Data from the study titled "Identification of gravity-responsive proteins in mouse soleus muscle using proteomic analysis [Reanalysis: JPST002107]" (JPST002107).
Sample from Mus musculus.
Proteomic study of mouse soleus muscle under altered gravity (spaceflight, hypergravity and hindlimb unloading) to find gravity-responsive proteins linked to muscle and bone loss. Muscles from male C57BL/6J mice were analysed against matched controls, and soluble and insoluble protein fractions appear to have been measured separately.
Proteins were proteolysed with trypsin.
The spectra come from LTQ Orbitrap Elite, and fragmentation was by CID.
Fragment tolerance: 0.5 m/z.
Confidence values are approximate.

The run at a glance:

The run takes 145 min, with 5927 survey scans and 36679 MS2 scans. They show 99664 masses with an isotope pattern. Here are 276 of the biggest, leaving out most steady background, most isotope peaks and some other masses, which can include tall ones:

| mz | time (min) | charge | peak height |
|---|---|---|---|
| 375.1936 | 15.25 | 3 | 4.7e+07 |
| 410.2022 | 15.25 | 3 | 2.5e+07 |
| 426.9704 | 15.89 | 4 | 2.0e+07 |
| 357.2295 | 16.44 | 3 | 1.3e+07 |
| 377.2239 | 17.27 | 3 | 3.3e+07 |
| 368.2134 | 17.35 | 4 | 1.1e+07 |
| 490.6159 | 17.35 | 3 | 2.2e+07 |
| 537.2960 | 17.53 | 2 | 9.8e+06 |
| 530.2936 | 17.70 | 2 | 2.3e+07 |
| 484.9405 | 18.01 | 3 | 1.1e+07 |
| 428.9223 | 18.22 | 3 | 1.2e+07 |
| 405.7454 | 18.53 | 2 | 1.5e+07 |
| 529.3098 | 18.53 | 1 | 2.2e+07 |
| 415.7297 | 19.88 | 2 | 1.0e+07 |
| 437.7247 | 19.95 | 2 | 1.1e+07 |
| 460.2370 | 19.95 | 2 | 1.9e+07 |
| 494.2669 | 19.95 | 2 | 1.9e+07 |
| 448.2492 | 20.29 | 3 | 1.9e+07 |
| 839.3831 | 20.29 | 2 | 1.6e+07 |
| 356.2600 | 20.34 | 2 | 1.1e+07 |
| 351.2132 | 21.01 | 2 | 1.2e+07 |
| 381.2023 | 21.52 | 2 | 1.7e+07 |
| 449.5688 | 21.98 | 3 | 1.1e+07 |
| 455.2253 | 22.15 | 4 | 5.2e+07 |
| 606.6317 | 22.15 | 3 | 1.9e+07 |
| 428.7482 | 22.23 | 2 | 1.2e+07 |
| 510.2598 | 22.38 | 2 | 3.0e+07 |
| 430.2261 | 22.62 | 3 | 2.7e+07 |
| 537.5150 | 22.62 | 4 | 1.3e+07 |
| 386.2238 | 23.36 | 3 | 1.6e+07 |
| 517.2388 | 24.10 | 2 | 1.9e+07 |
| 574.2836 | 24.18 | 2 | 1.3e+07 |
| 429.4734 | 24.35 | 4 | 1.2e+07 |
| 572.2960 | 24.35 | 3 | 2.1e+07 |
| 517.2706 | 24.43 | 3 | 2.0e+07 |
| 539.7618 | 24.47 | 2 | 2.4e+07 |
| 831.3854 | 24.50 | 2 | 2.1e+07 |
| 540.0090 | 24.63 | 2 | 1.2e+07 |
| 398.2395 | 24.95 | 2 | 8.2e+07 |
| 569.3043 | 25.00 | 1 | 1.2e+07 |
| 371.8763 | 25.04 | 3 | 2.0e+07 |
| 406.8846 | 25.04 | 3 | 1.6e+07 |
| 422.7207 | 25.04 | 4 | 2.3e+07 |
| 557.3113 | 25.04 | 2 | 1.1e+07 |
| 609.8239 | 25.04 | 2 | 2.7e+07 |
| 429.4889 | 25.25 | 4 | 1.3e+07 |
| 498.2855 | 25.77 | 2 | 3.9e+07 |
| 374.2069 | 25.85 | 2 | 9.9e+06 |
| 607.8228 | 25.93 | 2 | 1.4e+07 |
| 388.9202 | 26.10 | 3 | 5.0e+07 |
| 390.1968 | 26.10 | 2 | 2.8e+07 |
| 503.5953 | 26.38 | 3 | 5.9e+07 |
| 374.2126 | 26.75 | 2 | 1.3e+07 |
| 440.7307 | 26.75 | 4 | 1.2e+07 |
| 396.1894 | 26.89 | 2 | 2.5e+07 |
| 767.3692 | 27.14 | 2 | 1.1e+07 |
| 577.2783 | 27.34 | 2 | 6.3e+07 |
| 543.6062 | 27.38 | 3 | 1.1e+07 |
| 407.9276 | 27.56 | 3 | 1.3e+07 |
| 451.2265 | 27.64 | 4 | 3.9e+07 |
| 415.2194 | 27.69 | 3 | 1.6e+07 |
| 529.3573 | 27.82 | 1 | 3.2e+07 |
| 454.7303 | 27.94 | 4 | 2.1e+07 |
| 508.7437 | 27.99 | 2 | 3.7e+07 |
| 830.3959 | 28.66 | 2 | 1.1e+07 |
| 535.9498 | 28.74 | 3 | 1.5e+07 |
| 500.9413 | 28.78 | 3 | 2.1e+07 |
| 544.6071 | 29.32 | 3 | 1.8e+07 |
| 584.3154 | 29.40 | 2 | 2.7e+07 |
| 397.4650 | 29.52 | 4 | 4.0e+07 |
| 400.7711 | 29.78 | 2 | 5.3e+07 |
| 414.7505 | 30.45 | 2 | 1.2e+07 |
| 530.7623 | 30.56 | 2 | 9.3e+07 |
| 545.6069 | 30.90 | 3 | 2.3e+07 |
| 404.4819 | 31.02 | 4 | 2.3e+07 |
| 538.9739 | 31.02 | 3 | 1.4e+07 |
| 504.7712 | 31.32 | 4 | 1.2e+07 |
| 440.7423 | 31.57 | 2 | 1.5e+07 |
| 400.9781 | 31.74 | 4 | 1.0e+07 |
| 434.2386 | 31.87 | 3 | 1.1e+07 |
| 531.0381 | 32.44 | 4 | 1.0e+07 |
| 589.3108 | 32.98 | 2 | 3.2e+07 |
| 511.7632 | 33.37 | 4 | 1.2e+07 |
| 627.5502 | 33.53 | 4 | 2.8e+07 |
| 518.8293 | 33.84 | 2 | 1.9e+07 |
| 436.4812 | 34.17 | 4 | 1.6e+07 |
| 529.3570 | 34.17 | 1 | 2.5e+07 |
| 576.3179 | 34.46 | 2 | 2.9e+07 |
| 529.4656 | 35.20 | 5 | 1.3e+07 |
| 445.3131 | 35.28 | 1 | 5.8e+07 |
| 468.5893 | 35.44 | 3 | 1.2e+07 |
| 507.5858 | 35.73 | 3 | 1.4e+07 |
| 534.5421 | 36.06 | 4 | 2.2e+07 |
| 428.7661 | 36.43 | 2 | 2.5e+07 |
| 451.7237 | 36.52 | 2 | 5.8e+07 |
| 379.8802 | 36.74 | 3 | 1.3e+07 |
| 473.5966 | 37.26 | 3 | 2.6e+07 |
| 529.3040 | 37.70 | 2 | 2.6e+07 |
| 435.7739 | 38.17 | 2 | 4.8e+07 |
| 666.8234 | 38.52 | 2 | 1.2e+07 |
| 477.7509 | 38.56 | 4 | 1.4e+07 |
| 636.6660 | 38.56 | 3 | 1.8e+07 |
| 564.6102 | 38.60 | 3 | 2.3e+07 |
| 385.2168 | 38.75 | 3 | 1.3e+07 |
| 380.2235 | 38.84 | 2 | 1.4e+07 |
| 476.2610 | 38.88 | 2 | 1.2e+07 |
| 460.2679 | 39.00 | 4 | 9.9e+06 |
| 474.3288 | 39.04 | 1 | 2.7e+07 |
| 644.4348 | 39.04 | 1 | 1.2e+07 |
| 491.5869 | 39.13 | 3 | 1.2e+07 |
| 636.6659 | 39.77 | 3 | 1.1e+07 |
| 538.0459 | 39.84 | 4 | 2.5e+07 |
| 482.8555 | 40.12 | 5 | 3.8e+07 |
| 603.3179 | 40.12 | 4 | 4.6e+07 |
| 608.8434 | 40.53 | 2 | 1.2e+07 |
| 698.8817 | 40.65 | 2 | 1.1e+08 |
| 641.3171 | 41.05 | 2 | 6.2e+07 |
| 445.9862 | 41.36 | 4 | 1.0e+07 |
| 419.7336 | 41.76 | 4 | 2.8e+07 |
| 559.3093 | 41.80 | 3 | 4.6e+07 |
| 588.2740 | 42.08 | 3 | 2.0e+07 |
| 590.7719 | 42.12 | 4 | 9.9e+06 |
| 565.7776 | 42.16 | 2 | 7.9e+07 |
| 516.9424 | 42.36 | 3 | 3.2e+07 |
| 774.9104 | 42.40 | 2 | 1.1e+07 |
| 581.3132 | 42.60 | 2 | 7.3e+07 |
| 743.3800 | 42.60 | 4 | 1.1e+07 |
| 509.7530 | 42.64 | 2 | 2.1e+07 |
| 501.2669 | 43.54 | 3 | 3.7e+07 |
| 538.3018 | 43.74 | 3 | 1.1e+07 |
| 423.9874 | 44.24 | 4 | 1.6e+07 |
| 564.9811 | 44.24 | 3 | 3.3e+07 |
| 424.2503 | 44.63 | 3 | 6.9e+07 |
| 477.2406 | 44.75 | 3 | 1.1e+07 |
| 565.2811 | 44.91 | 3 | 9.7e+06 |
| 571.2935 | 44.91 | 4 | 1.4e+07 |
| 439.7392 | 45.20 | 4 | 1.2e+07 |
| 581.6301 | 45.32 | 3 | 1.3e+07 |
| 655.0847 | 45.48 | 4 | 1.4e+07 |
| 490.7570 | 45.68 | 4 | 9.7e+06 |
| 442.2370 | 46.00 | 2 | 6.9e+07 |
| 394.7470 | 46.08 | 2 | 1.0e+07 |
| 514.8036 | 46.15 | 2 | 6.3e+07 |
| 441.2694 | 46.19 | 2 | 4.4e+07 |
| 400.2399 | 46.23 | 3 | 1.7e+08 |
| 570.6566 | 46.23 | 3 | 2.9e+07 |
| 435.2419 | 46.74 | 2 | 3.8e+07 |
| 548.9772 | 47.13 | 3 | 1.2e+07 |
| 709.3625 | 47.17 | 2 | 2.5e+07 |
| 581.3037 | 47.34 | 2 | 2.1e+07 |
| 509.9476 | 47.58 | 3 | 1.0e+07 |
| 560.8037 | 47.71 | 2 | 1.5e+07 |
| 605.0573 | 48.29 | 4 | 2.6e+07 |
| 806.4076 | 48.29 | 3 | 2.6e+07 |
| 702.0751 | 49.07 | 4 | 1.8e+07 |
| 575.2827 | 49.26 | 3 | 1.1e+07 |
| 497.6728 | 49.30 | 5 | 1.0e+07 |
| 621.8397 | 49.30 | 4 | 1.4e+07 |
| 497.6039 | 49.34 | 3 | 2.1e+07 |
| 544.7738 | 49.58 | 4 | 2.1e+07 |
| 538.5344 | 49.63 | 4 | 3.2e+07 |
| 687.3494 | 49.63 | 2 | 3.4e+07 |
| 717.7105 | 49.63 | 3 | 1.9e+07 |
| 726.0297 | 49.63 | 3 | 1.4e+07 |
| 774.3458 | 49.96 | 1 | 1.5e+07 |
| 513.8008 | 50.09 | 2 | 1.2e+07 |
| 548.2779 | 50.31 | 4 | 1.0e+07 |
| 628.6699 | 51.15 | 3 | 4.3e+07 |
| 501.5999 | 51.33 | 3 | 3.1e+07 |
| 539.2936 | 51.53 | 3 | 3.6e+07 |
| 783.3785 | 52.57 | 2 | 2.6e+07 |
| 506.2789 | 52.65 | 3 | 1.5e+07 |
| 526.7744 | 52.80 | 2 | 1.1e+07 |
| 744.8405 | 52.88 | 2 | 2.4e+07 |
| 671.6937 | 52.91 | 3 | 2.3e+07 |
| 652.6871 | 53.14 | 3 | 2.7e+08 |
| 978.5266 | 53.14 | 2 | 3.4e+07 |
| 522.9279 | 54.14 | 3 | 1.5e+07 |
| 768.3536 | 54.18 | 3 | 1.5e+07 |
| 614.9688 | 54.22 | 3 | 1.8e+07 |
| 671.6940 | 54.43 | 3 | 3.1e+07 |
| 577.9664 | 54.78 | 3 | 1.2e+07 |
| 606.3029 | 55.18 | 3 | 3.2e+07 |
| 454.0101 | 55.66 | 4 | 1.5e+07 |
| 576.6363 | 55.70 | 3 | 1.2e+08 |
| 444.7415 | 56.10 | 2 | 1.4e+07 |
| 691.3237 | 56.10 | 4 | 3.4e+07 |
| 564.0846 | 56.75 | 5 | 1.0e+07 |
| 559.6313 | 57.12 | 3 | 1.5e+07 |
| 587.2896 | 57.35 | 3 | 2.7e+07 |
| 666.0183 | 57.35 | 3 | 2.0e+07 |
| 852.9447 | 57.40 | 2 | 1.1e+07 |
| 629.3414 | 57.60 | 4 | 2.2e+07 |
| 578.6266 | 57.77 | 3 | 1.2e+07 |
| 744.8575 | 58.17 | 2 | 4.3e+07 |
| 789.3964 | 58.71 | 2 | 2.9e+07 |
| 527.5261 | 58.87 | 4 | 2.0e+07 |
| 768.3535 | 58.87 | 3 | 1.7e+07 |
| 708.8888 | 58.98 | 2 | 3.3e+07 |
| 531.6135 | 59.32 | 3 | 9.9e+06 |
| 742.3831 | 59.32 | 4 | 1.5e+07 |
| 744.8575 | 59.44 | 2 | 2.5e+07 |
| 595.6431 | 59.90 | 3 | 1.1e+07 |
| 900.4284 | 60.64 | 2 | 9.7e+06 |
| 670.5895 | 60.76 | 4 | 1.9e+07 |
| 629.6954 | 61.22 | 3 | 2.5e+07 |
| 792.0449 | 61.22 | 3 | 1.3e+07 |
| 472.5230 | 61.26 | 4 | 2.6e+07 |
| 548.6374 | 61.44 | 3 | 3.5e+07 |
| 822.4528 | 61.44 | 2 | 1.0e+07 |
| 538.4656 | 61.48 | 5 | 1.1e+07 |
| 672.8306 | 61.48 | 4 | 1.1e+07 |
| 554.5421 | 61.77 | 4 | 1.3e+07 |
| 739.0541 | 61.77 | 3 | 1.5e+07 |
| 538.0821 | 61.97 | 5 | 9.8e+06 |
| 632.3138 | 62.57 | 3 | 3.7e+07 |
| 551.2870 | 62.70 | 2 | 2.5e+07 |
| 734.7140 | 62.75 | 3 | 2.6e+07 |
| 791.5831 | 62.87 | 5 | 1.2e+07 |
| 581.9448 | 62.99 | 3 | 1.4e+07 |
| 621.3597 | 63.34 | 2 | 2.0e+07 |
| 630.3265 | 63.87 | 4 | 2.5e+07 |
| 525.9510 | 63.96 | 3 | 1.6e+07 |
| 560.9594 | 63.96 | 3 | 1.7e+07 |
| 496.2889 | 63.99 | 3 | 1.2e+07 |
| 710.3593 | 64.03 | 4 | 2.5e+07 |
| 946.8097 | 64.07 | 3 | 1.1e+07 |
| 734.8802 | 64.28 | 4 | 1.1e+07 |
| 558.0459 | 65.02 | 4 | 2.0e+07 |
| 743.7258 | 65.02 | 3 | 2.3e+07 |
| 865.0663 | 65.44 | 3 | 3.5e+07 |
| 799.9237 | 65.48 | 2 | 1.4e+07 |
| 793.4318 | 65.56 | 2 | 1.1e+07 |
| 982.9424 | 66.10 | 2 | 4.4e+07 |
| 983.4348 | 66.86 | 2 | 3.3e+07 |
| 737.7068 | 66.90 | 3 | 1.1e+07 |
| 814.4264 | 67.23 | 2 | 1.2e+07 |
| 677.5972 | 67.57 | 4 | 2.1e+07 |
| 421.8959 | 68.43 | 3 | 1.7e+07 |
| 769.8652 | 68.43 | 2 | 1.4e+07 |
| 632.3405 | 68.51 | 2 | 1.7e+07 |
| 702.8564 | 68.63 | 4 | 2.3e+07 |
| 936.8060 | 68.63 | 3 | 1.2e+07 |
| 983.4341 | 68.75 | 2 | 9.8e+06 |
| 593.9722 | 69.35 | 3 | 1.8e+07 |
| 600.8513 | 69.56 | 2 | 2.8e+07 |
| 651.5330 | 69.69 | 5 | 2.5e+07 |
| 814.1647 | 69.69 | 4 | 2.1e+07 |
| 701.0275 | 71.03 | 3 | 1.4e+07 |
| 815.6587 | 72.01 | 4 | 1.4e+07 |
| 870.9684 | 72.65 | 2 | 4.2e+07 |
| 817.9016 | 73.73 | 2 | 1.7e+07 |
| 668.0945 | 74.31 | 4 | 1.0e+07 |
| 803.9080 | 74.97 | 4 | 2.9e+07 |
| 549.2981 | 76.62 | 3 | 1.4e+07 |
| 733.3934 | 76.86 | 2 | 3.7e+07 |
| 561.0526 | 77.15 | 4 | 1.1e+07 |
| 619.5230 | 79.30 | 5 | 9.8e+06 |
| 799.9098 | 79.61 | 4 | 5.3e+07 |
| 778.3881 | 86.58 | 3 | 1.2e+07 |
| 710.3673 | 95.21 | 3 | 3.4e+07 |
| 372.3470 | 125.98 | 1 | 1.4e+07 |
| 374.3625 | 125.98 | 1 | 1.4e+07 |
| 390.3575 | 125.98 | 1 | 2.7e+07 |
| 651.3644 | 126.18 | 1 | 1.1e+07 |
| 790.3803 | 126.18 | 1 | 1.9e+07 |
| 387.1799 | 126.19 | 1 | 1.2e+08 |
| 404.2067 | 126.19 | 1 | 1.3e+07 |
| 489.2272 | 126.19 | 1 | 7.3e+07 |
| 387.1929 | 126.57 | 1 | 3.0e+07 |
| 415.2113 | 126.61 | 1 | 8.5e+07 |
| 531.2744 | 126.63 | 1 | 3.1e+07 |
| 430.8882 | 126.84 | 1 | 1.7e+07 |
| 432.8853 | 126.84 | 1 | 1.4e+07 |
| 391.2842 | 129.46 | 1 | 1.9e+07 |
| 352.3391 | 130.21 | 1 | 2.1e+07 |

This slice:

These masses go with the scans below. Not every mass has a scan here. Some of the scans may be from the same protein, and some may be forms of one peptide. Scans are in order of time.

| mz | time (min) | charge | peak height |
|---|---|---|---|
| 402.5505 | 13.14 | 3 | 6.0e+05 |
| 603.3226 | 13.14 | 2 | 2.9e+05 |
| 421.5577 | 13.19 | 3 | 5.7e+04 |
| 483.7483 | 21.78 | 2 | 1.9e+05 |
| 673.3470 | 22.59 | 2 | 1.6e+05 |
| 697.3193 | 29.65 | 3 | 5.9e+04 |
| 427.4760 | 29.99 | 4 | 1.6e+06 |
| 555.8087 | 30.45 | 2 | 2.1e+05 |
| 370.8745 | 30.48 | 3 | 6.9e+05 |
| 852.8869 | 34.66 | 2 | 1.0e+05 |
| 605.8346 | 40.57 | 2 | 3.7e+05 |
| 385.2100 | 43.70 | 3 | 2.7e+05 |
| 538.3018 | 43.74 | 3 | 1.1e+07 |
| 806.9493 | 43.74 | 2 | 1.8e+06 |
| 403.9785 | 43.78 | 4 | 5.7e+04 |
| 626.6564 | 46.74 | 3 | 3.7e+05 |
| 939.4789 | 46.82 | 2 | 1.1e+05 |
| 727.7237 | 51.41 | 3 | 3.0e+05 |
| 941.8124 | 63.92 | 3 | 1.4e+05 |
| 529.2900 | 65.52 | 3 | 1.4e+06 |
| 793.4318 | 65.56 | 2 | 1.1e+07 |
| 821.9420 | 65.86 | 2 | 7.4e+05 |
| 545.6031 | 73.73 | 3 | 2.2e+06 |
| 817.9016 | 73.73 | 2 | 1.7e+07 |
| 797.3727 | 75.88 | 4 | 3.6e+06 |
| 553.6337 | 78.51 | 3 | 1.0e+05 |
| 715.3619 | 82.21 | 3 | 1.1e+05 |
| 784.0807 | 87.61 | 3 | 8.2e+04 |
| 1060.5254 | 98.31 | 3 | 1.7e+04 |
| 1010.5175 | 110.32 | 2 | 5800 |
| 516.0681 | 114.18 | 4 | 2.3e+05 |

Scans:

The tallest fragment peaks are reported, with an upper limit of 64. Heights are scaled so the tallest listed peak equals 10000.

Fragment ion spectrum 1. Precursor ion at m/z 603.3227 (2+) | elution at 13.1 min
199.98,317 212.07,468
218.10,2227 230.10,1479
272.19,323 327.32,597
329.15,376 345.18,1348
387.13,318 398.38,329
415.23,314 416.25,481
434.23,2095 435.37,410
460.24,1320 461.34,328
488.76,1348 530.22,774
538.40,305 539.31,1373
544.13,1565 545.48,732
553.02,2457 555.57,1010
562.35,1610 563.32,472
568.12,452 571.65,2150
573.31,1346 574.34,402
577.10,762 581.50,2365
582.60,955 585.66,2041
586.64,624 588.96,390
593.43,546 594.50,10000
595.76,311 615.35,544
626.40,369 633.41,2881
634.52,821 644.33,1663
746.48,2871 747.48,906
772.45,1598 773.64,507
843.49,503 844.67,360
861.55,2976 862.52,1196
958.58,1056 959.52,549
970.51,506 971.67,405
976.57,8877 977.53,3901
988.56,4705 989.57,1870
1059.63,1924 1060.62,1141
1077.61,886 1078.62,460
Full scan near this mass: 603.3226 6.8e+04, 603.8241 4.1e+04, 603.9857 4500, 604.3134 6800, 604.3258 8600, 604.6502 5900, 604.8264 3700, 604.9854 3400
Sequences that fit: {"TKDDLAKSEAK": "99%"}
Fragment assignments: 212.07 b2-H2O+, 218.10 y2+, 230.10 b2+, 327.32 b3-H2O+, 329.15 y3-H2O+, 345.18 b3+, 416.25 y4-H2O+, 434.23 y4+, 435.37 y4+ isotope, 460.24 b4+, 461.34 b4+ isotope, 488.76 y9++, 553.02 y10++, 562.35 y5+, 563.32 y5+ isotope, 573.31 b5+, 574.34 b5+ isotope, 594.50 prec-H2O++, 615.35 y6-H2O+, 626.40 b6-H2O+, 633.41 y6+, 634.52 y6+ isotope, 644.33 b6+, 746.48 y7+, 747.48 y7+ isotope, 772.45 b7+, 773.64 b7+ isotope, 843.49 y8-H2O+, 861.55 y8+, 862.52 y8+ isotope, 958.58 y9-H2O+, 970.51 b9-H2O+, 976.57 y9+, 977.53 y9+ isotope, 988.56 b9+, 989.57 b9+ isotope, 1059.63 b10+, 1060.62 b10+ isotope

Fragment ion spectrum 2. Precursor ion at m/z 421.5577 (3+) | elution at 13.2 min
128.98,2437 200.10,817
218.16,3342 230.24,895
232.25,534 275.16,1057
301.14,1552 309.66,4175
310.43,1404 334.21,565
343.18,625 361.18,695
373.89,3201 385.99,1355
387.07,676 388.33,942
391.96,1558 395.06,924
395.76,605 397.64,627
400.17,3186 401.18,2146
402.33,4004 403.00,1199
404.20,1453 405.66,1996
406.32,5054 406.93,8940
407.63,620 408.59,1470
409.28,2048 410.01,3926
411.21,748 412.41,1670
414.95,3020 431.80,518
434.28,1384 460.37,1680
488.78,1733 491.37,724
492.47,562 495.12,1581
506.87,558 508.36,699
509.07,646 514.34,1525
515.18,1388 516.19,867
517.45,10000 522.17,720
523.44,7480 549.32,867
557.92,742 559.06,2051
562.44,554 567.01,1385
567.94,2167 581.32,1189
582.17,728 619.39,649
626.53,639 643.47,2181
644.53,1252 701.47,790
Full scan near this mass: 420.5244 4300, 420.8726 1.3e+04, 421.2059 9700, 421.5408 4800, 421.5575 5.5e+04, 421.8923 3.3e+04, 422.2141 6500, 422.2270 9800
Sequences that fit: not identified

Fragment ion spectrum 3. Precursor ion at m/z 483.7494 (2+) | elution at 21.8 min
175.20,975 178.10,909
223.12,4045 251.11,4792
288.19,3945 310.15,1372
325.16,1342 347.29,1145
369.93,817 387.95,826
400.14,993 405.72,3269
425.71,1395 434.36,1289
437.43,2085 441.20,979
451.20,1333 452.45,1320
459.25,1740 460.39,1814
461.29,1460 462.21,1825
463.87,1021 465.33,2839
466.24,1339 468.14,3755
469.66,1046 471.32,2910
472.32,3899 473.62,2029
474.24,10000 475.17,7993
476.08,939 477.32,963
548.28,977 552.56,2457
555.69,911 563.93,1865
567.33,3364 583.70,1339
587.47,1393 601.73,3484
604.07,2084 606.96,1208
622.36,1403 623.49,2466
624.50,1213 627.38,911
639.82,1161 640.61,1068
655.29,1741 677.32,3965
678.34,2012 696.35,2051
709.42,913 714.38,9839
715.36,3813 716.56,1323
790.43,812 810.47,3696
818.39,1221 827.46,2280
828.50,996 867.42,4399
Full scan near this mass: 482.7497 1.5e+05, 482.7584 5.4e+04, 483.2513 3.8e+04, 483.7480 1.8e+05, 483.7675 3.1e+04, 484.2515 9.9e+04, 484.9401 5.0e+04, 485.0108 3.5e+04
Sequences that fit: unassigned

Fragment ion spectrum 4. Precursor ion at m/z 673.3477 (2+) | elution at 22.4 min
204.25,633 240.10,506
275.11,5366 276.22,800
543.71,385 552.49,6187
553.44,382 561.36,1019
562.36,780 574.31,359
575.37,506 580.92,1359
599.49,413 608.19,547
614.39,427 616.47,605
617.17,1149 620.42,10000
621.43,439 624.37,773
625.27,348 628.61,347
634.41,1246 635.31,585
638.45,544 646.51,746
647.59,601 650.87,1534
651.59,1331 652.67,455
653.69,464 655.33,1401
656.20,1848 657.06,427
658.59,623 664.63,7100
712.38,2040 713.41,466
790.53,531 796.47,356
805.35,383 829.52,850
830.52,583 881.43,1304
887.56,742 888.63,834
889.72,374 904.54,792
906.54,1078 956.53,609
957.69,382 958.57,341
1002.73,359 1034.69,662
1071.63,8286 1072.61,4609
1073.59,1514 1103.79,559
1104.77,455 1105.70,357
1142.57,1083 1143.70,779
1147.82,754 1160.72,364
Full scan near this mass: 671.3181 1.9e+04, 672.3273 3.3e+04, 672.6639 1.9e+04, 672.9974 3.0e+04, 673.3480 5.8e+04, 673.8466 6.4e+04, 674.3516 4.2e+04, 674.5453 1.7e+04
Sequences that fit: unassigned

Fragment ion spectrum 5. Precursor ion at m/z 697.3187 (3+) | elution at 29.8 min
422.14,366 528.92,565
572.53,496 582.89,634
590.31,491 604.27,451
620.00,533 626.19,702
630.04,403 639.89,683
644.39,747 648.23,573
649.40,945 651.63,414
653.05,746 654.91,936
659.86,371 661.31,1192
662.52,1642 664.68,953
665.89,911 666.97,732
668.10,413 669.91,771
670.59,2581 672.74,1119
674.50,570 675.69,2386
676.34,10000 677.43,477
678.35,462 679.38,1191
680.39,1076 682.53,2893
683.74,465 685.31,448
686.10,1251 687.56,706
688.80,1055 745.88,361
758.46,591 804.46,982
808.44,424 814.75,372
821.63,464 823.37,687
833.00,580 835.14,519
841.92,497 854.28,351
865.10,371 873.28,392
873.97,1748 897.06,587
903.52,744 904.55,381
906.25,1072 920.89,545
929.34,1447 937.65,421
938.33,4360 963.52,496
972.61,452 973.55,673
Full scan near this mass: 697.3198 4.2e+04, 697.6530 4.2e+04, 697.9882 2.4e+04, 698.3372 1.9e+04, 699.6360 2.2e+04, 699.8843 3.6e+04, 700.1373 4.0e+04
Sequences that fit: {"(+57.02)-SAETEKEMATM(+15.99)KEEFQK": "70%", "(+57.02)-SAETEKEM(+15.99)ATMKEEFQK": "15%"}
These differ only in where the modification sits.
Fragment assignments for the first candidate: 422.14 y3+, 804.46 a7+, 808.44 y6+, 938.33 y15++

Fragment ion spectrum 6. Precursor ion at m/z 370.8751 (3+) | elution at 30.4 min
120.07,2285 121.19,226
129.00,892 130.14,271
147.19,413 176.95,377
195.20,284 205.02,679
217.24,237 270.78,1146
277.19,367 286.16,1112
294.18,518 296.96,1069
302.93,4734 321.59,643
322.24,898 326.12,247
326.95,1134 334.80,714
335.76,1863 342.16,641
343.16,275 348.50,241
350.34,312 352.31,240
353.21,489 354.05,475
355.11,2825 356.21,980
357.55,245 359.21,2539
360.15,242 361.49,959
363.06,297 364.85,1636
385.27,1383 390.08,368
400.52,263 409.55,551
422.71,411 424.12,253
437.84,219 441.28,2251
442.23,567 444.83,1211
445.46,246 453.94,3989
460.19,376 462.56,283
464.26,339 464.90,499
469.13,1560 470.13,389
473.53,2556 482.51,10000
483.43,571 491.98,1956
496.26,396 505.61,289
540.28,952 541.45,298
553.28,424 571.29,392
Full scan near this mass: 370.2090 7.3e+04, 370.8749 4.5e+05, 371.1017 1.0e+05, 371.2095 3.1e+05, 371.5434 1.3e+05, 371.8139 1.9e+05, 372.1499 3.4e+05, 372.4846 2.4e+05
Sequences that fit: {"FGHTKVFFK": "99%"}
Fragment assignments: 120.07 imm. F, 129.00 y1-H2O+, 147.19 y1+, 205.02 b2+, 270.78 y4++, 286.16 b5++, 294.18 y2+, 302.93 y7+++, 335.76 b6++, 342.16 b3+, 364.85 prec-H2O+++, 385.27 y6++, 441.28 y3+, 442.23 y3+ isotope, 453.94 y7++, 482.51 y8++, 540.28 y4+, 541.45 y4+ isotope, 571.29 b5+

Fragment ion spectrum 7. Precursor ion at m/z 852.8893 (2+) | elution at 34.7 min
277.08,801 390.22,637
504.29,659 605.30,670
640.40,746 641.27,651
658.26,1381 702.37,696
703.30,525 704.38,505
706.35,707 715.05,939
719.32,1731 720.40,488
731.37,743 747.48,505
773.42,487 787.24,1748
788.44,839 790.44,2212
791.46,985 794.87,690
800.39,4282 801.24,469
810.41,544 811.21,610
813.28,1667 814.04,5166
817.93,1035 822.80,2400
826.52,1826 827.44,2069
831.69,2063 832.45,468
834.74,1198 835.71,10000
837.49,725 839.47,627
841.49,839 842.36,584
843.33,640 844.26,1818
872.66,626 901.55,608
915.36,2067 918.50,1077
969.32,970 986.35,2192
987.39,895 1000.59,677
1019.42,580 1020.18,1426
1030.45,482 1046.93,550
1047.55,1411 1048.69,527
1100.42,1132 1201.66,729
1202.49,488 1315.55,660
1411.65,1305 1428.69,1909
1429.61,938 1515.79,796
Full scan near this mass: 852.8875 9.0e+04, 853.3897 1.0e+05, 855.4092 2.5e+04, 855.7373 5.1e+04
Sequences that fit: {"QAEEAEEQANTQ(+0.98)LSR": "90%"}
Fragment assignments: 504.29 y4+, 605.30 y5+, 640.40 b6-H2O+, 658.26 b6+, 702.37 y6-NH3+, 719.32 y6+, 720.40 y6+ isotope, 773.42 y7-NH3+, 787.24 b7+, 788.44 b7+ isotope, 790.44 y7+, 791.46 y7+ isotope, 901.55 y8-NH3+, 915.36 b8+, 918.50 y8+, 969.32 b9-NH3+, 986.35 b9+, 987.39 b9+ isotope, 1030.45 y9-NH3+, 1047.55 y9+, 1048.69 y9+ isotope, 1100.42 b10+

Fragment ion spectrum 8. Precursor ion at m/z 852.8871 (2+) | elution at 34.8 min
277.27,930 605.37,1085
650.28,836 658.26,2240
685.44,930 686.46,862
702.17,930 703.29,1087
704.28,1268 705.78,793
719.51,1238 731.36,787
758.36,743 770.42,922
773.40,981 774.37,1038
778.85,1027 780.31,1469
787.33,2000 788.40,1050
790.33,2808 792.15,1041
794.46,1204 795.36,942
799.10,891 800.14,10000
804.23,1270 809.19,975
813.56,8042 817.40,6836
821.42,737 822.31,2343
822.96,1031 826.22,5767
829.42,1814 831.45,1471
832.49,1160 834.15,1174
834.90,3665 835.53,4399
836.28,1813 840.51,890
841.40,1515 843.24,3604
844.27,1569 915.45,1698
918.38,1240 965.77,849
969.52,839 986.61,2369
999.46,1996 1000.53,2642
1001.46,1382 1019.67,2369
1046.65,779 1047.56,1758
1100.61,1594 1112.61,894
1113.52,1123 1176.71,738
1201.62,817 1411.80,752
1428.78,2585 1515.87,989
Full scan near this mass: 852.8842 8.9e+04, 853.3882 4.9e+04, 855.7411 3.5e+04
Same precursor as scan 7 and at about the same time. Recurring here: that scan's b8+, b9+, b10+, y5+, y6+, y7+, y8+ and y9+.
Sequences that fit: {"QAEEAEEQANTQ(+0.98)LSR": "90%"}
Fragment assignments: 605.37 y5+, 658.26 b6+, 719.51 y6+, 770.42 b7-NH3+, 773.40 y7-NH3+, 787.33 b7+, 788.40 b7+ isotope, 790.33 y7+, 915.45 b8+, 918.38 y8+, 969.52 b9-NH3+, 986.61 b9+, 1047.56 y9+, 1100.61 b10+, 1176.71 y10+, 1201.62 b11+

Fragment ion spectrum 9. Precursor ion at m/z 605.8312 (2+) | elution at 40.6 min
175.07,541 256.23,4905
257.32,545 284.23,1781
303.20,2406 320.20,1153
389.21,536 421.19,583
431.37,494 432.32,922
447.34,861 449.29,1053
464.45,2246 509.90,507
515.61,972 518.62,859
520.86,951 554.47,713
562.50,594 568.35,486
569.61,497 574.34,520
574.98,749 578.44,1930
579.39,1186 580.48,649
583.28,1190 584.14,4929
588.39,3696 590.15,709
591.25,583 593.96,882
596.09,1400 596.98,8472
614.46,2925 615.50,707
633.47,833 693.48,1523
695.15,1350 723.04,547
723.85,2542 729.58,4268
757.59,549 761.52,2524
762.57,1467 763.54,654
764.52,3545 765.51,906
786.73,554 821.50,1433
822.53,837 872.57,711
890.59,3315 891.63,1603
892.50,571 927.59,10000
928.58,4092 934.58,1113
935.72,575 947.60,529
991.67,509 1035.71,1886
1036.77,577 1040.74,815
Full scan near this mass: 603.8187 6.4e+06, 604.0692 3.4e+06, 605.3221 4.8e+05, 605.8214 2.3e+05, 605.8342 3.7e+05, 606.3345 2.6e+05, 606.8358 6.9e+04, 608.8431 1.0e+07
Sequences that fit: {"(+57.02)-ILYADFKQR": "80%"}
Fragment assignments: 175.07 y1+, 256.23 a2+, 284.23 b2+, 303.20 y2+, 431.37 y3+, 447.34 b3+, 464.45 y7++, 520.86 y8++, 578.44 y4+, 596.98 prec-H2O++, 633.47 b5+, 693.48 y5+, 764.52 y6+, 765.51 y6+ isotope, 890.59 b7-H2O+, 891.63 b7-H2O+ isotope, 927.59 y7+, 928.58 y7+ isotope, 1040.74 y8+

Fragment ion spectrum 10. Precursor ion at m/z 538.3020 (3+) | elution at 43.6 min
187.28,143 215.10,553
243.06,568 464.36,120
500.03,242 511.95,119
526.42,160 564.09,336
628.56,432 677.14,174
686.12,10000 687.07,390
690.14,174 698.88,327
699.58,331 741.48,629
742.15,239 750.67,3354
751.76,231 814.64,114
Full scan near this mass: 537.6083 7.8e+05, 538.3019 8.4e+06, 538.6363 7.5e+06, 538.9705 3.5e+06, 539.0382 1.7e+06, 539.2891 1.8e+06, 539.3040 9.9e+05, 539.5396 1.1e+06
Sequences that fit: {"IEDEQAIGIQLQKK": "99%"}
Fragment assignments: 215.10 a2+, 243.06 b2+, 500.03 y9++, 564.09 y10++, 628.56 y11++, 686.12 y12++ or b6+, 741.48 y13-H2O++, 750.67 y13++

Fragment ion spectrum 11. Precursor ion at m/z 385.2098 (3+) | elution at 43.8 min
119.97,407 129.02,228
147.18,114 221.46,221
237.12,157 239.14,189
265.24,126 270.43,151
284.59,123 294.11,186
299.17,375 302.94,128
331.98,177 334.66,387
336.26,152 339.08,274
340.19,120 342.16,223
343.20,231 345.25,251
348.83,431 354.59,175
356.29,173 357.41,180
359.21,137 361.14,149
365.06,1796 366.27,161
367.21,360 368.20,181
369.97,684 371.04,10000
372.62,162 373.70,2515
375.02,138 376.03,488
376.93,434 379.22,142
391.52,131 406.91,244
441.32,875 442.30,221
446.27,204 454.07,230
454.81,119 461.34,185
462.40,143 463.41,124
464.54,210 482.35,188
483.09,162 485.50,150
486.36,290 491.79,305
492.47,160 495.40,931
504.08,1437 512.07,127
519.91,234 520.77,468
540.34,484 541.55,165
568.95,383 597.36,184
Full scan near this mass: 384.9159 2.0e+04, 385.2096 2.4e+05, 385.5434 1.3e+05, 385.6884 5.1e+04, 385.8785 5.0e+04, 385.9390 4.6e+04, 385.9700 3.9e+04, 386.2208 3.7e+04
Sequences that fit: {"(+43.01)-FGHTKVFFK": "75%", "FGHTK(+43.01)VFFK": "10%"}
These differ only in where the modification sits.
Fragment assignments for the first candidate: 367.21 b3-H2O+, 441.32 y3+, 442.30 y3+ isotope, 486.36 b4+, 495.40 b8-H2O++, 504.08 b8++, 540.34 y4+

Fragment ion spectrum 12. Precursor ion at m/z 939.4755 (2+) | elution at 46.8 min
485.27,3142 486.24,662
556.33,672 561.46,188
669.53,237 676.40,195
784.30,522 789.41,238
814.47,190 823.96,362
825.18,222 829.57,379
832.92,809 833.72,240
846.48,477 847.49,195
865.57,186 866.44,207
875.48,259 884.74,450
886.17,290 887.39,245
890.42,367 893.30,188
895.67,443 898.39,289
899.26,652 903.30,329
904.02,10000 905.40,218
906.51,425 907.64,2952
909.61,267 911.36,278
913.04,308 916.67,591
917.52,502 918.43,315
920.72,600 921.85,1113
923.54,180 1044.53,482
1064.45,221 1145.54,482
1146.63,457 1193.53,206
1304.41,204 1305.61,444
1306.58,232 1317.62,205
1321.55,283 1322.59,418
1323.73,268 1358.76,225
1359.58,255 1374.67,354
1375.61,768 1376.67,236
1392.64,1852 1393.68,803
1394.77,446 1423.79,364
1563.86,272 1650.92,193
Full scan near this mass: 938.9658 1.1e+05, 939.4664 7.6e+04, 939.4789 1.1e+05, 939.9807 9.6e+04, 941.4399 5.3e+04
Sequences that fit: {"VKNLTEEM(+15.99)AGLDETIAK": "90%"}
Fragment assignments: 556.33 b5+, 561.46 y5+, 676.40 y6+, 789.41 y7+, 814.47 b7+, 829.57 y8-NH3+, 846.48 y8+, 847.49 y8+ isotope, 1064.45 y10+, 1193.53 y11+, 1305.61 y12-NH3+, 1306.58 y12-NH3+ isotope, 1317.62 b12+, 1322.59 y12+, 1323.73 y12+ isotope, 1423.79 y13+

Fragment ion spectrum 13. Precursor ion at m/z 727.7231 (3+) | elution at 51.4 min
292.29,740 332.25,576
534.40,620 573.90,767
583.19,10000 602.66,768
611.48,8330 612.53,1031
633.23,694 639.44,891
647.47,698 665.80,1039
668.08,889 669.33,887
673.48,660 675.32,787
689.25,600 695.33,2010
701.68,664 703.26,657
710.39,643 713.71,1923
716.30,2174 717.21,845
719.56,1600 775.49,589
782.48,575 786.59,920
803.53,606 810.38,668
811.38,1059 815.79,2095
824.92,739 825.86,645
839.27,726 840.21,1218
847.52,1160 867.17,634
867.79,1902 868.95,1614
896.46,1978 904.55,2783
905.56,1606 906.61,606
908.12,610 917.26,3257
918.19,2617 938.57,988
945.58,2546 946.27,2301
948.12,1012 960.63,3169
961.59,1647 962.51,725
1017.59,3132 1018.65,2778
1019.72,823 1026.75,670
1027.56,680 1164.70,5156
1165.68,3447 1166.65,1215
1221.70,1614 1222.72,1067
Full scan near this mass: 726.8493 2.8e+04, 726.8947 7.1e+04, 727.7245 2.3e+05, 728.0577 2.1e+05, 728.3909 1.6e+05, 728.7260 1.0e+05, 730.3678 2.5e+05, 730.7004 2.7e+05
Sequences that fit: {"YKVLNASAIPEGQYIDSK(+57.02)K": "75%", "YKVLNASAIPEGQYID(+57.02)SKK": "10%"}
These differ only in where the modification sits.
Fragment assignments for the first candidate: 292.29 b2+, 332.25 y2+, 534.40 y4+, 611.48 y10++, 647.47 y5+, 668.08 y11++, 689.25 b6+, 703.26 y12++, 782.48 y14++, 810.38 y6+, 847.52 b8+, 896.46 y16++, 938.57 y7+, 945.58 y17++, 960.63 b9+, 961.59 b9+ isotope, 1221.70 y10+, 1222.72 y10+ isotope

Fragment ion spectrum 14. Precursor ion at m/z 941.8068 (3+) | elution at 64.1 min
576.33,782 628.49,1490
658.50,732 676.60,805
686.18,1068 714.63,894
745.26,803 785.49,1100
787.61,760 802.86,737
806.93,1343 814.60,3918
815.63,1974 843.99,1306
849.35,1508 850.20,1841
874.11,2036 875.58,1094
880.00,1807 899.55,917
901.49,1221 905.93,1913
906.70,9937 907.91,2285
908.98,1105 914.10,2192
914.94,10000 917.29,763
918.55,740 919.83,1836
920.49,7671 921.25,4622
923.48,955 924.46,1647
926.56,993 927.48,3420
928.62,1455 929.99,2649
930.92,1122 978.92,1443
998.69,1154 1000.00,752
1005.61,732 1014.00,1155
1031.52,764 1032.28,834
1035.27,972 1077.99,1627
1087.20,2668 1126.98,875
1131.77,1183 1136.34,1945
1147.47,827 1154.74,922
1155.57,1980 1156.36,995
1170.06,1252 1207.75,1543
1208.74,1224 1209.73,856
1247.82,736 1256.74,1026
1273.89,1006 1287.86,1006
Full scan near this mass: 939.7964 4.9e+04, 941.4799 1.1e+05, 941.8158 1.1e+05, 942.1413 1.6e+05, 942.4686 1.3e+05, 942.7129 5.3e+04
Sequences that fit: {"EFEM(+15.99)SN(+0.98)LQSKIEDEQAIGIQLQKK": "50%", "EFEM(+15.99)SNLQ(+0.98)SKIEDEQAIGIQLQKK": "25%", "EFEM(+15.99)SNLQSKIEDEQ(+0.98)AIGIQLQKK": "10%"}
These differ only in where the modification sits.
Fragment assignments for the first candidate: 628.49 y11++, 686.18 y12++, 806.93 y14++ or y21+++, 814.60 y7+, 815.63 y7+ isotope, 849.35 b14++, 914.94 y16++, 927.48 y8+, 928.62 y8+ isotope, 978.92 y17++, 998.69 y9+, 1005.61 b17++, 1035.27 y18++, 1136.34 y20++, 1154.74 b20++

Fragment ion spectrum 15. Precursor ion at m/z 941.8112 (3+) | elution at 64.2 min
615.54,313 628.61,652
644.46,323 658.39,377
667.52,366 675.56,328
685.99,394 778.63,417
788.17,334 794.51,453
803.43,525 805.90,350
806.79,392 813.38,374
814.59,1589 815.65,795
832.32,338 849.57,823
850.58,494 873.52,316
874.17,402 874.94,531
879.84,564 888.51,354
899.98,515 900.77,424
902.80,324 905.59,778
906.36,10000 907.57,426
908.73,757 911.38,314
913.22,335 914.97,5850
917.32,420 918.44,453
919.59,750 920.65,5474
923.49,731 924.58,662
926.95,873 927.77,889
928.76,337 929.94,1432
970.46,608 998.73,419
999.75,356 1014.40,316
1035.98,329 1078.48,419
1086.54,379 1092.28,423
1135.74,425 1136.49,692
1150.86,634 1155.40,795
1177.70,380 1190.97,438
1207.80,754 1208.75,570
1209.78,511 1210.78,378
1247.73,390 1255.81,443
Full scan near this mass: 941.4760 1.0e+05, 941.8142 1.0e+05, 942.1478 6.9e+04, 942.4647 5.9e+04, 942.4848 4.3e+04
Sequences that fit: {"EFEM(+15.99)SNLQSKIEDEQAIGIQLQKK at M+1": "60%", "EFEM(+15.99)SN(+0.98)LQSKIEDEQAIGIQLQKK": "15%", "EFEM(+15.99)SNLQ(+0.98)SKIEDEQAIGIQLQKK": "10%"}
Fragment assignments for the first candidate: 644.46 y5+, 814.59 y7+, 815.65 y7+ isotope, 914.97 y16++, 927.77 y8+, 928.76 y8+ isotope, 998.73 y9+, 1255.81 y11+

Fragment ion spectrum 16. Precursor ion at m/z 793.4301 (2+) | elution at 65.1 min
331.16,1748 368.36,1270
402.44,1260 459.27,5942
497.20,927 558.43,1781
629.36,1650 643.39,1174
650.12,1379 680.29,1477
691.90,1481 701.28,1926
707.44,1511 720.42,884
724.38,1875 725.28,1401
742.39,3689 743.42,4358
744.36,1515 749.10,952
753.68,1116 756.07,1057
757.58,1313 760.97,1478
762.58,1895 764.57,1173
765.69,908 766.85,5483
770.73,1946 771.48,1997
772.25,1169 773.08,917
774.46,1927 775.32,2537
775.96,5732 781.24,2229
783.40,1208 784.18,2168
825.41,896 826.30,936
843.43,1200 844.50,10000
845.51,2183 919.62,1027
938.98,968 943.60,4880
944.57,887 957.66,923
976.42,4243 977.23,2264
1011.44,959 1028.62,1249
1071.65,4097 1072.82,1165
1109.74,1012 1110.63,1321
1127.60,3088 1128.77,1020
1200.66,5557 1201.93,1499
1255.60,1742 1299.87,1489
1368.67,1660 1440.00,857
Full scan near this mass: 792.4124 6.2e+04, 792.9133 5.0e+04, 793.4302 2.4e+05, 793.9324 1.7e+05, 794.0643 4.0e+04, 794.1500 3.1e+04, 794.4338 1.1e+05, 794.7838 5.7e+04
Sequences that fit: {"GQTVEQVTNAVGALAK": "99%"}
Fragment assignments: 331.16 y3+, 459.27 y5+, 497.20 b5-H2O+, 558.43 y6+, 629.36 y7+, 643.39 b6+, 724.38 b7-H2O+, 742.39 b7+, 743.42 y8+, 744.36 y8+ isotope, 825.41 b8-H2O+, 843.43 b8+, 844.50 y9+, 845.51 y9+ isotope, 943.60 y10+, 944.57 y10+ isotope, 1011.44 b10-NH3+, 1028.62 b10+, 1071.65 y11+, 1072.82 y11+ isotope, 1110.63 b11-NH3+, 1127.60 b11+, 1128.77 b11+ isotope, 1200.66 y12+, 1255.60 b13+, 1299.87 y13+, 1368.67 b14+

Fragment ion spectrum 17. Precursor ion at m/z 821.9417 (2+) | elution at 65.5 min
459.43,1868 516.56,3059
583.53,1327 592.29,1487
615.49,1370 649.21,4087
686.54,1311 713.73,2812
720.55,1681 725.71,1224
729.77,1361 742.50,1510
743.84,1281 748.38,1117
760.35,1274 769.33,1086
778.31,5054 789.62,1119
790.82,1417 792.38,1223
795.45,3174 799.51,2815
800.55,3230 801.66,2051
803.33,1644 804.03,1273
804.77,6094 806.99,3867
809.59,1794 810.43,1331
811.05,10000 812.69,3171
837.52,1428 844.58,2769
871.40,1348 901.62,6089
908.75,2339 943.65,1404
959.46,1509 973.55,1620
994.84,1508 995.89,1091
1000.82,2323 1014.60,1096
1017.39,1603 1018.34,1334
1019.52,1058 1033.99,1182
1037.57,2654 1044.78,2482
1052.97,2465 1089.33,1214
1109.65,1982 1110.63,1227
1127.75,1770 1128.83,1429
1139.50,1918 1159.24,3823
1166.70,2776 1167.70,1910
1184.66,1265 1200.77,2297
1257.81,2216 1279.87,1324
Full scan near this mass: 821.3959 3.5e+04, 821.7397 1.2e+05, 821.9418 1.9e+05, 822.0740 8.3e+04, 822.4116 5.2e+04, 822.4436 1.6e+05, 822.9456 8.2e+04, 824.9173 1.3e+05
Sequences that fit: not identified

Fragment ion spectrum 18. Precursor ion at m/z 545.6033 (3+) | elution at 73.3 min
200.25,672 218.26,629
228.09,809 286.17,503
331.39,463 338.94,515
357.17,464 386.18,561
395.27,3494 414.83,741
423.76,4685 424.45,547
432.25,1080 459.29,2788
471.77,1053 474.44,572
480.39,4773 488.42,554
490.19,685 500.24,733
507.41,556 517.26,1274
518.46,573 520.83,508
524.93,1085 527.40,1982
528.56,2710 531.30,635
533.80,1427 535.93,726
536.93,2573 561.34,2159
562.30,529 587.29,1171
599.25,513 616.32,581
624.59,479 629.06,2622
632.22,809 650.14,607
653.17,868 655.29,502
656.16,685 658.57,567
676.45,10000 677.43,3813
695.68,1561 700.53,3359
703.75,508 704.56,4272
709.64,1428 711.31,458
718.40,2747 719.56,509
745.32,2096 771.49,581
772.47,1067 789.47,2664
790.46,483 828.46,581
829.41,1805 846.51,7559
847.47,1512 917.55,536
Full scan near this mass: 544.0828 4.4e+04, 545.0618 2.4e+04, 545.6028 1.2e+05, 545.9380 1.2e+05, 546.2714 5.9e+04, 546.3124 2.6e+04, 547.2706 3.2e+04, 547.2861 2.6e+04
Relative to scan 12, this peptide measures about 243.15 Da lighter. Recurring here: that scan's y5+, y6+ and y8+.
Sequences that fit: {"NLTEEMAGLDETIAK": "99%"}
Fragment assignments: 218.26 y2+, 228.09 b2+, 331.39 y3+, 395.27 y7++ or b7++, 423.76 y8++ or b8++, 432.25 y4+, 459.29 y9++, 480.39 b9++, 524.93 y10++, 561.34 y5+, 562.30 y5+ isotope, 587.29 b5+, 653.17 b12++, 676.45 y6+, 677.43 y6+ isotope, 700.53 b13-H2O++, 704.56 y13++, 709.64 b13++, 718.40 b6+, 719.56 b6+ isotope, 745.32 b14++, 772.47 y7-NH3+ or b7-NH3+, 789.47 y7+ or b7+, 829.41 b8-NH3+ or y8-NH3+, 846.51 y8+, 847.47 y8+ isotope, 917.55 y9+

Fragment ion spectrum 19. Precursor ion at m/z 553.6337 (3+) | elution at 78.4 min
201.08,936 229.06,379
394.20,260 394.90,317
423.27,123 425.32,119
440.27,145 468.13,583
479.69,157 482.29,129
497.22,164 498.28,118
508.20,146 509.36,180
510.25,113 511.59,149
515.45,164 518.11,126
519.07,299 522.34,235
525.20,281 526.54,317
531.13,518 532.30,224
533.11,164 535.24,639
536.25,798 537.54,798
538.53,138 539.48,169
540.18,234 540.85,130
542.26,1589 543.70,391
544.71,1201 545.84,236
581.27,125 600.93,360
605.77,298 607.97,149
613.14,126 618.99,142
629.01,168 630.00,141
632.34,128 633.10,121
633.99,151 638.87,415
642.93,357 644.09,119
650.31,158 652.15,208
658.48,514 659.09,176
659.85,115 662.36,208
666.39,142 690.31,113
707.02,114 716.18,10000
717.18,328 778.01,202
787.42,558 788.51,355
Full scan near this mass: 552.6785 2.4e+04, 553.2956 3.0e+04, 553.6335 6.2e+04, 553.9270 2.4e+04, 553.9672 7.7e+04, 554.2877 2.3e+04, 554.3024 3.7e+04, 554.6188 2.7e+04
Sequences that fit: {"DIDDLELTLAK(+57.02)VEK": "30%"}
Fragment assignments: 201.08 a2+, 229.06 b2+, 542.26 y4-H2O+, 544.71 y9++, 600.93 y10++, 642.93 b11++, 658.48 y11++, 716.18 y12++

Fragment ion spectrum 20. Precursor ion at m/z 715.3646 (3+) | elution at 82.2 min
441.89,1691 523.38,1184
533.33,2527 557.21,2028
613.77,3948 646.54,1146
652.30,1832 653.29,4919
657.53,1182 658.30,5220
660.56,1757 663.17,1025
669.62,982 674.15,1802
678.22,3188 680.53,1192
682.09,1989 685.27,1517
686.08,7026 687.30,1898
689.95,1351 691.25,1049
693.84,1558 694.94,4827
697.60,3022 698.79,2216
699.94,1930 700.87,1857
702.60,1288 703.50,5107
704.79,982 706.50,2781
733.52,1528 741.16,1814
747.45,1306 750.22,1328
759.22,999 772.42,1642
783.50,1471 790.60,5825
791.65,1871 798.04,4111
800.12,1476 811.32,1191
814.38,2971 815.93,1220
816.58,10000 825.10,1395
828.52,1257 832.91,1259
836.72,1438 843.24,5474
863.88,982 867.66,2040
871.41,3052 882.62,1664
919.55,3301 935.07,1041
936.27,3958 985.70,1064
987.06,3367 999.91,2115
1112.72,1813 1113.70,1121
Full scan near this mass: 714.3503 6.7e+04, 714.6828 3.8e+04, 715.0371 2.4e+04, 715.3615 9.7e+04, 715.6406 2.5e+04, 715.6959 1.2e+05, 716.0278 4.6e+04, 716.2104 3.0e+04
Sequences that fit: {"(+43.01)-IKLEQQVDDLEGSLEQEK": "70%", "IK(+43.01)LEQQVDDLEGSLEQEK": "15%"}
These differ only in where the modification sits.
Fragment assignments for the first candidate: 441.89 b7++, 533.33 y4+, 557.21 b9++, 613.77 b10++, 646.54 y5+, 678.22 b11++, 697.60 b12-H2O++, 706.50 b12++, 733.52 y6+, 750.22 b13++, 783.50 b6+, 790.60 y7+, 791.65 y7+ isotope, 871.41 b15++, 882.62 b7+, 919.55 y8+, 935.07 b16++, 999.91 b17++, 1112.72 b9+, 1113.70 b9+ isotope

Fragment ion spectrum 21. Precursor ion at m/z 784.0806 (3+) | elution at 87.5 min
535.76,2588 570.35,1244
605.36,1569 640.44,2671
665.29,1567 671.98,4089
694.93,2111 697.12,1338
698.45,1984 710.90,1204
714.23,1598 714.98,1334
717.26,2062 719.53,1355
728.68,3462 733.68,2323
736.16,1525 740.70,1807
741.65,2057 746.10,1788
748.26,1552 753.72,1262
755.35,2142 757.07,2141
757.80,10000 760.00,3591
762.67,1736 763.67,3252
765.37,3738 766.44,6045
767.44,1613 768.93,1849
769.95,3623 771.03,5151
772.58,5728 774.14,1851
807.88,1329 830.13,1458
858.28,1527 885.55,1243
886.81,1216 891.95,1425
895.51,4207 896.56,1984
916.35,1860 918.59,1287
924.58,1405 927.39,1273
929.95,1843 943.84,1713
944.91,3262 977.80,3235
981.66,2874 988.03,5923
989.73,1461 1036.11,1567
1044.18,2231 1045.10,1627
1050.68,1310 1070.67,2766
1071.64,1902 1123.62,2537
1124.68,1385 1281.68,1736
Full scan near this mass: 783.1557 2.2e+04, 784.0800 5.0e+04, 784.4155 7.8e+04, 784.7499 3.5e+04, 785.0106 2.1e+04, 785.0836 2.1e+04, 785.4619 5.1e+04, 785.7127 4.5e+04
Sequences that fit: {"IHFGTTGK(+43.01)LASADIETYLLEK": "70%", "(+43.01)-IHFGTTGKLASADIETYLLEK": "10%"}
These differ only in where the modification sits.
Fragment assignments for the first candidate: 665.29 y5+, 671.98 b13++, 728.68 b14++, 733.68 y13++, 766.44 y6+, 767.44 y6+ isotope, 885.55 b8+, 895.51 y7+, 896.56 y7+ isotope, 1050.68 y19++, 1123.62 y9+, 1124.68 y9+ isotope, 1281.68 y11+

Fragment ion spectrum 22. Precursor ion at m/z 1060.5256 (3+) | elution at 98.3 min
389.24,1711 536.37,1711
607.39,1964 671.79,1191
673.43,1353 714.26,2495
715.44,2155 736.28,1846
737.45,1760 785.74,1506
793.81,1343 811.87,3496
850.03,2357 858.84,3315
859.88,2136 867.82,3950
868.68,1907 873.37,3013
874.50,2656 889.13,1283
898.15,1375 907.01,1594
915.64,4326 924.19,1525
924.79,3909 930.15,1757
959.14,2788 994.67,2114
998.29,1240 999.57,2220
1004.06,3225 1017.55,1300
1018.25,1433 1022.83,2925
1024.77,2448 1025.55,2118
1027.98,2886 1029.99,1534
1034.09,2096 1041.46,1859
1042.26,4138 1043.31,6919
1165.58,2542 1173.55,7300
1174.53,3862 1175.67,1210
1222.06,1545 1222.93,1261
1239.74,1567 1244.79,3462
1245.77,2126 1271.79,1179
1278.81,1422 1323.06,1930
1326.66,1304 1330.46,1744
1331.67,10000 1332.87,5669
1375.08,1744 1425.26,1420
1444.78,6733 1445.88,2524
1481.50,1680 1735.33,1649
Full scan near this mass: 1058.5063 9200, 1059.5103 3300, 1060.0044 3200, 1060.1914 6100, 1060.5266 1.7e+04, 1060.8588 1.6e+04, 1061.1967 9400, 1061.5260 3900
Sequences that fit: {"EEATSGKM(+15.99)QGTLEDQIISANPLLEAFGNAK at M+1": "75%", "EEATSGKM(+15.99)QGTLEDQ(+0.98)IISANPLLEAFGNAK": "5%"}
A deamidated peptide is hard to tell from a heavier isotope of the unmodified one.
Fragment assignments for the first candidate: 389.24 y4+, 536.37 y5+, 607.39 y6+, 736.28 y7+, 858.84 b16-H2O++, 867.82 b16++, 915.64 b17-H2O++, 924.79 b17++, 959.14 b18-H2O++, 994.67 b19-H2O++, 1017.55 y29+++ or b10-H2O+, 1041.46 y10-H2O+, 1165.58 b22++ or y22++, 1173.55 y11+, 1174.53 y11+ isotope, 1222.06 b23++, 1244.79 y12+, 1245.77 y12+ isotope, 1331.67 y13+, 1375.08 y26++, 1425.26 y27++, 1444.78 y14+, 1445.88 y14+ isotope, 1481.50 b28++

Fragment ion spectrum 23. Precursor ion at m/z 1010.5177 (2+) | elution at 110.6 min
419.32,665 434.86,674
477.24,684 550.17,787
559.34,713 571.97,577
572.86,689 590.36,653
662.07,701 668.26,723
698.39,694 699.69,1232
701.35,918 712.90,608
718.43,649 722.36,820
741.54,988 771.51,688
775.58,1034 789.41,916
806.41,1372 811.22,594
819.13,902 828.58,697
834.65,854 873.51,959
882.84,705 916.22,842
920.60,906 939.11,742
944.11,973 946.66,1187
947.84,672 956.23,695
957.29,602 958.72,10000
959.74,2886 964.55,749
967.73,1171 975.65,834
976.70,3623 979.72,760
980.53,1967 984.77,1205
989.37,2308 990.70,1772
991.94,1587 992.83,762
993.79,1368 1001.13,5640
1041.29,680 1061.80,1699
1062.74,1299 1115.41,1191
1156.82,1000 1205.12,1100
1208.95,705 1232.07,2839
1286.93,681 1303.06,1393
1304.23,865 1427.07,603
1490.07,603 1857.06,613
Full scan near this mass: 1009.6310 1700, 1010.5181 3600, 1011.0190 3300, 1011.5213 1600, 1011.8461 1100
Sequences that fit: {"NLTEEMAGLDETIAK(+43.01)LTK": "20%", "NLTEEMAGLDETIAKLTK(+43.01)": "15%"}
These differ only in where the modification sits.
Fragment assignments for the first candidate: 559.34 a5+, 699.69 y6-NH3+, 701.35 b6-NH3+, 718.43 b6+, 771.51 b7-H2O+, 789.41 b7+, 828.58 b8-H2O+, 946.66 y8+, 947.84 y8+ isotope, 1001.13 prec-H2O++, 1061.80 y9+, 1062.74 y9+ isotope, 1156.82 y10-H2O+, 1232.07 y11+, 1286.93 b12-H2O+, 1303.06 y12+, 1304.23 y12+ isotope, 1857.06 b17-NH3+

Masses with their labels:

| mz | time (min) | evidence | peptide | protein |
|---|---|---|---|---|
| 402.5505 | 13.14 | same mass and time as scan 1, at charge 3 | TKDDLAKSEAK | Myh2 |
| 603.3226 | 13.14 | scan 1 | TKDDLAKSEAK | Myh2 |
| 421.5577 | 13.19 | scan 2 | unknown | - |
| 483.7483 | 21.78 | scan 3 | unknown | - |
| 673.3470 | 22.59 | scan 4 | unknown | - |
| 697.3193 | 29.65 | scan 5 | (+57.02)-SAETEKEMATM(+15.99)KEEFQK (site uncertain) | Myh2 (or a close relative) |
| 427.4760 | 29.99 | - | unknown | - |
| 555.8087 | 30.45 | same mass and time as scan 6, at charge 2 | FGHTKVFFK | Myh2 (or a close relative) |
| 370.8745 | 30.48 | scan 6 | FGHTKVFFK | Myh2 (or a close relative) |
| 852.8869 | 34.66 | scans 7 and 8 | QAEEAEEQANTQ(+0.98)LSR | a variant or close relative of Myh2 |
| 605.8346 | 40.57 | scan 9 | (+57.02)-ILYADFKQR (uncertain) | Myh2 (or a close relative), if the peptide is right |
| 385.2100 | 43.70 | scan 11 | (+43.01)-FGHTKVFFK (uncertain) | Myh2 (or a close relative), if the peptide is right |
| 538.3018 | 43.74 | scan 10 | IEDEQAIGIQLQKK | Myh2 |
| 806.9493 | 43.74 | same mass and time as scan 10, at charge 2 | IEDEQAIGIQLQKK | Myh2 |
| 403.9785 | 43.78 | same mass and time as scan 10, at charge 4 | IEDEQAIGIQLQKK | Myh2 |
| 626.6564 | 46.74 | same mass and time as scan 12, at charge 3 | VKNLTEEM(+15.99)AGLDETIAK | Myh2 (or a close relative) |
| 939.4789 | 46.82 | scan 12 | VKNLTEEM(+15.99)AGLDETIAK | Myh2 (or a close relative) |
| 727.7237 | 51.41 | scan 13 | YKVLNASAIPEGQYIDSK(+57.02)K (site uncertain) | Myh2 |
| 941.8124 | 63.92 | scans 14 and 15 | EFEM(+15.99)SNLQSKIEDEQAIGIQLQKK at M+1 (modification uncertain) | Myh2 |
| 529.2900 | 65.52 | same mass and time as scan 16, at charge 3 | GQTVEQVTNAVGALAK | Myh2 |
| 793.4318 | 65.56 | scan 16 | GQTVEQVTNAVGALAK | Myh2 |
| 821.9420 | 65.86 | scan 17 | unknown | - |
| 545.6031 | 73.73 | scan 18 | NLTEEMAGLDETIAK | Myh2 (or a close relative) |
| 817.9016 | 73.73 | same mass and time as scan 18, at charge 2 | NLTEEMAGLDETIAK | Myh2 (or a close relative) |
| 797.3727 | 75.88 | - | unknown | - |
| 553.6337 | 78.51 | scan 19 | DIDDLELTLAK(+57.02)VEK (only a guess) | Myh2 (or a close relative), if the peptide is right |
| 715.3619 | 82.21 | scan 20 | (+43.01)-IKLEQQVDDLEGSLEQEK (site uncertain) | Myh2 (or a close relative) |
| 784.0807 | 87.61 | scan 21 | IHFGTTGK(+43.01)LASADIETYLLEK (site uncertain) | Myh2 (or a close relative) |
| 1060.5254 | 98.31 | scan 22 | EEATSGKM(+15.99)QGTLEDQIISANPLLEAFGNAK at M+1 (uncertain) | Myh2 (or a close relative), if the peptide is right |
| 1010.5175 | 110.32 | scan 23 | NLTEEMAGLDETIAK(+43.01)LTK (only a guess) | Myh2 (or a close relative), if the peptide is right |
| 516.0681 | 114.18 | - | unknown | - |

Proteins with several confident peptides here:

- Scans 1, 5, 6, 7, 8, 10, 12, 13, 15, 16, 18, 20 and 21: 12 peptides of Myosin-2 (Myh2, G3UW82) or of its close relatives. Scans 9, 11, 14, 19, 22 and 23 may belong here too.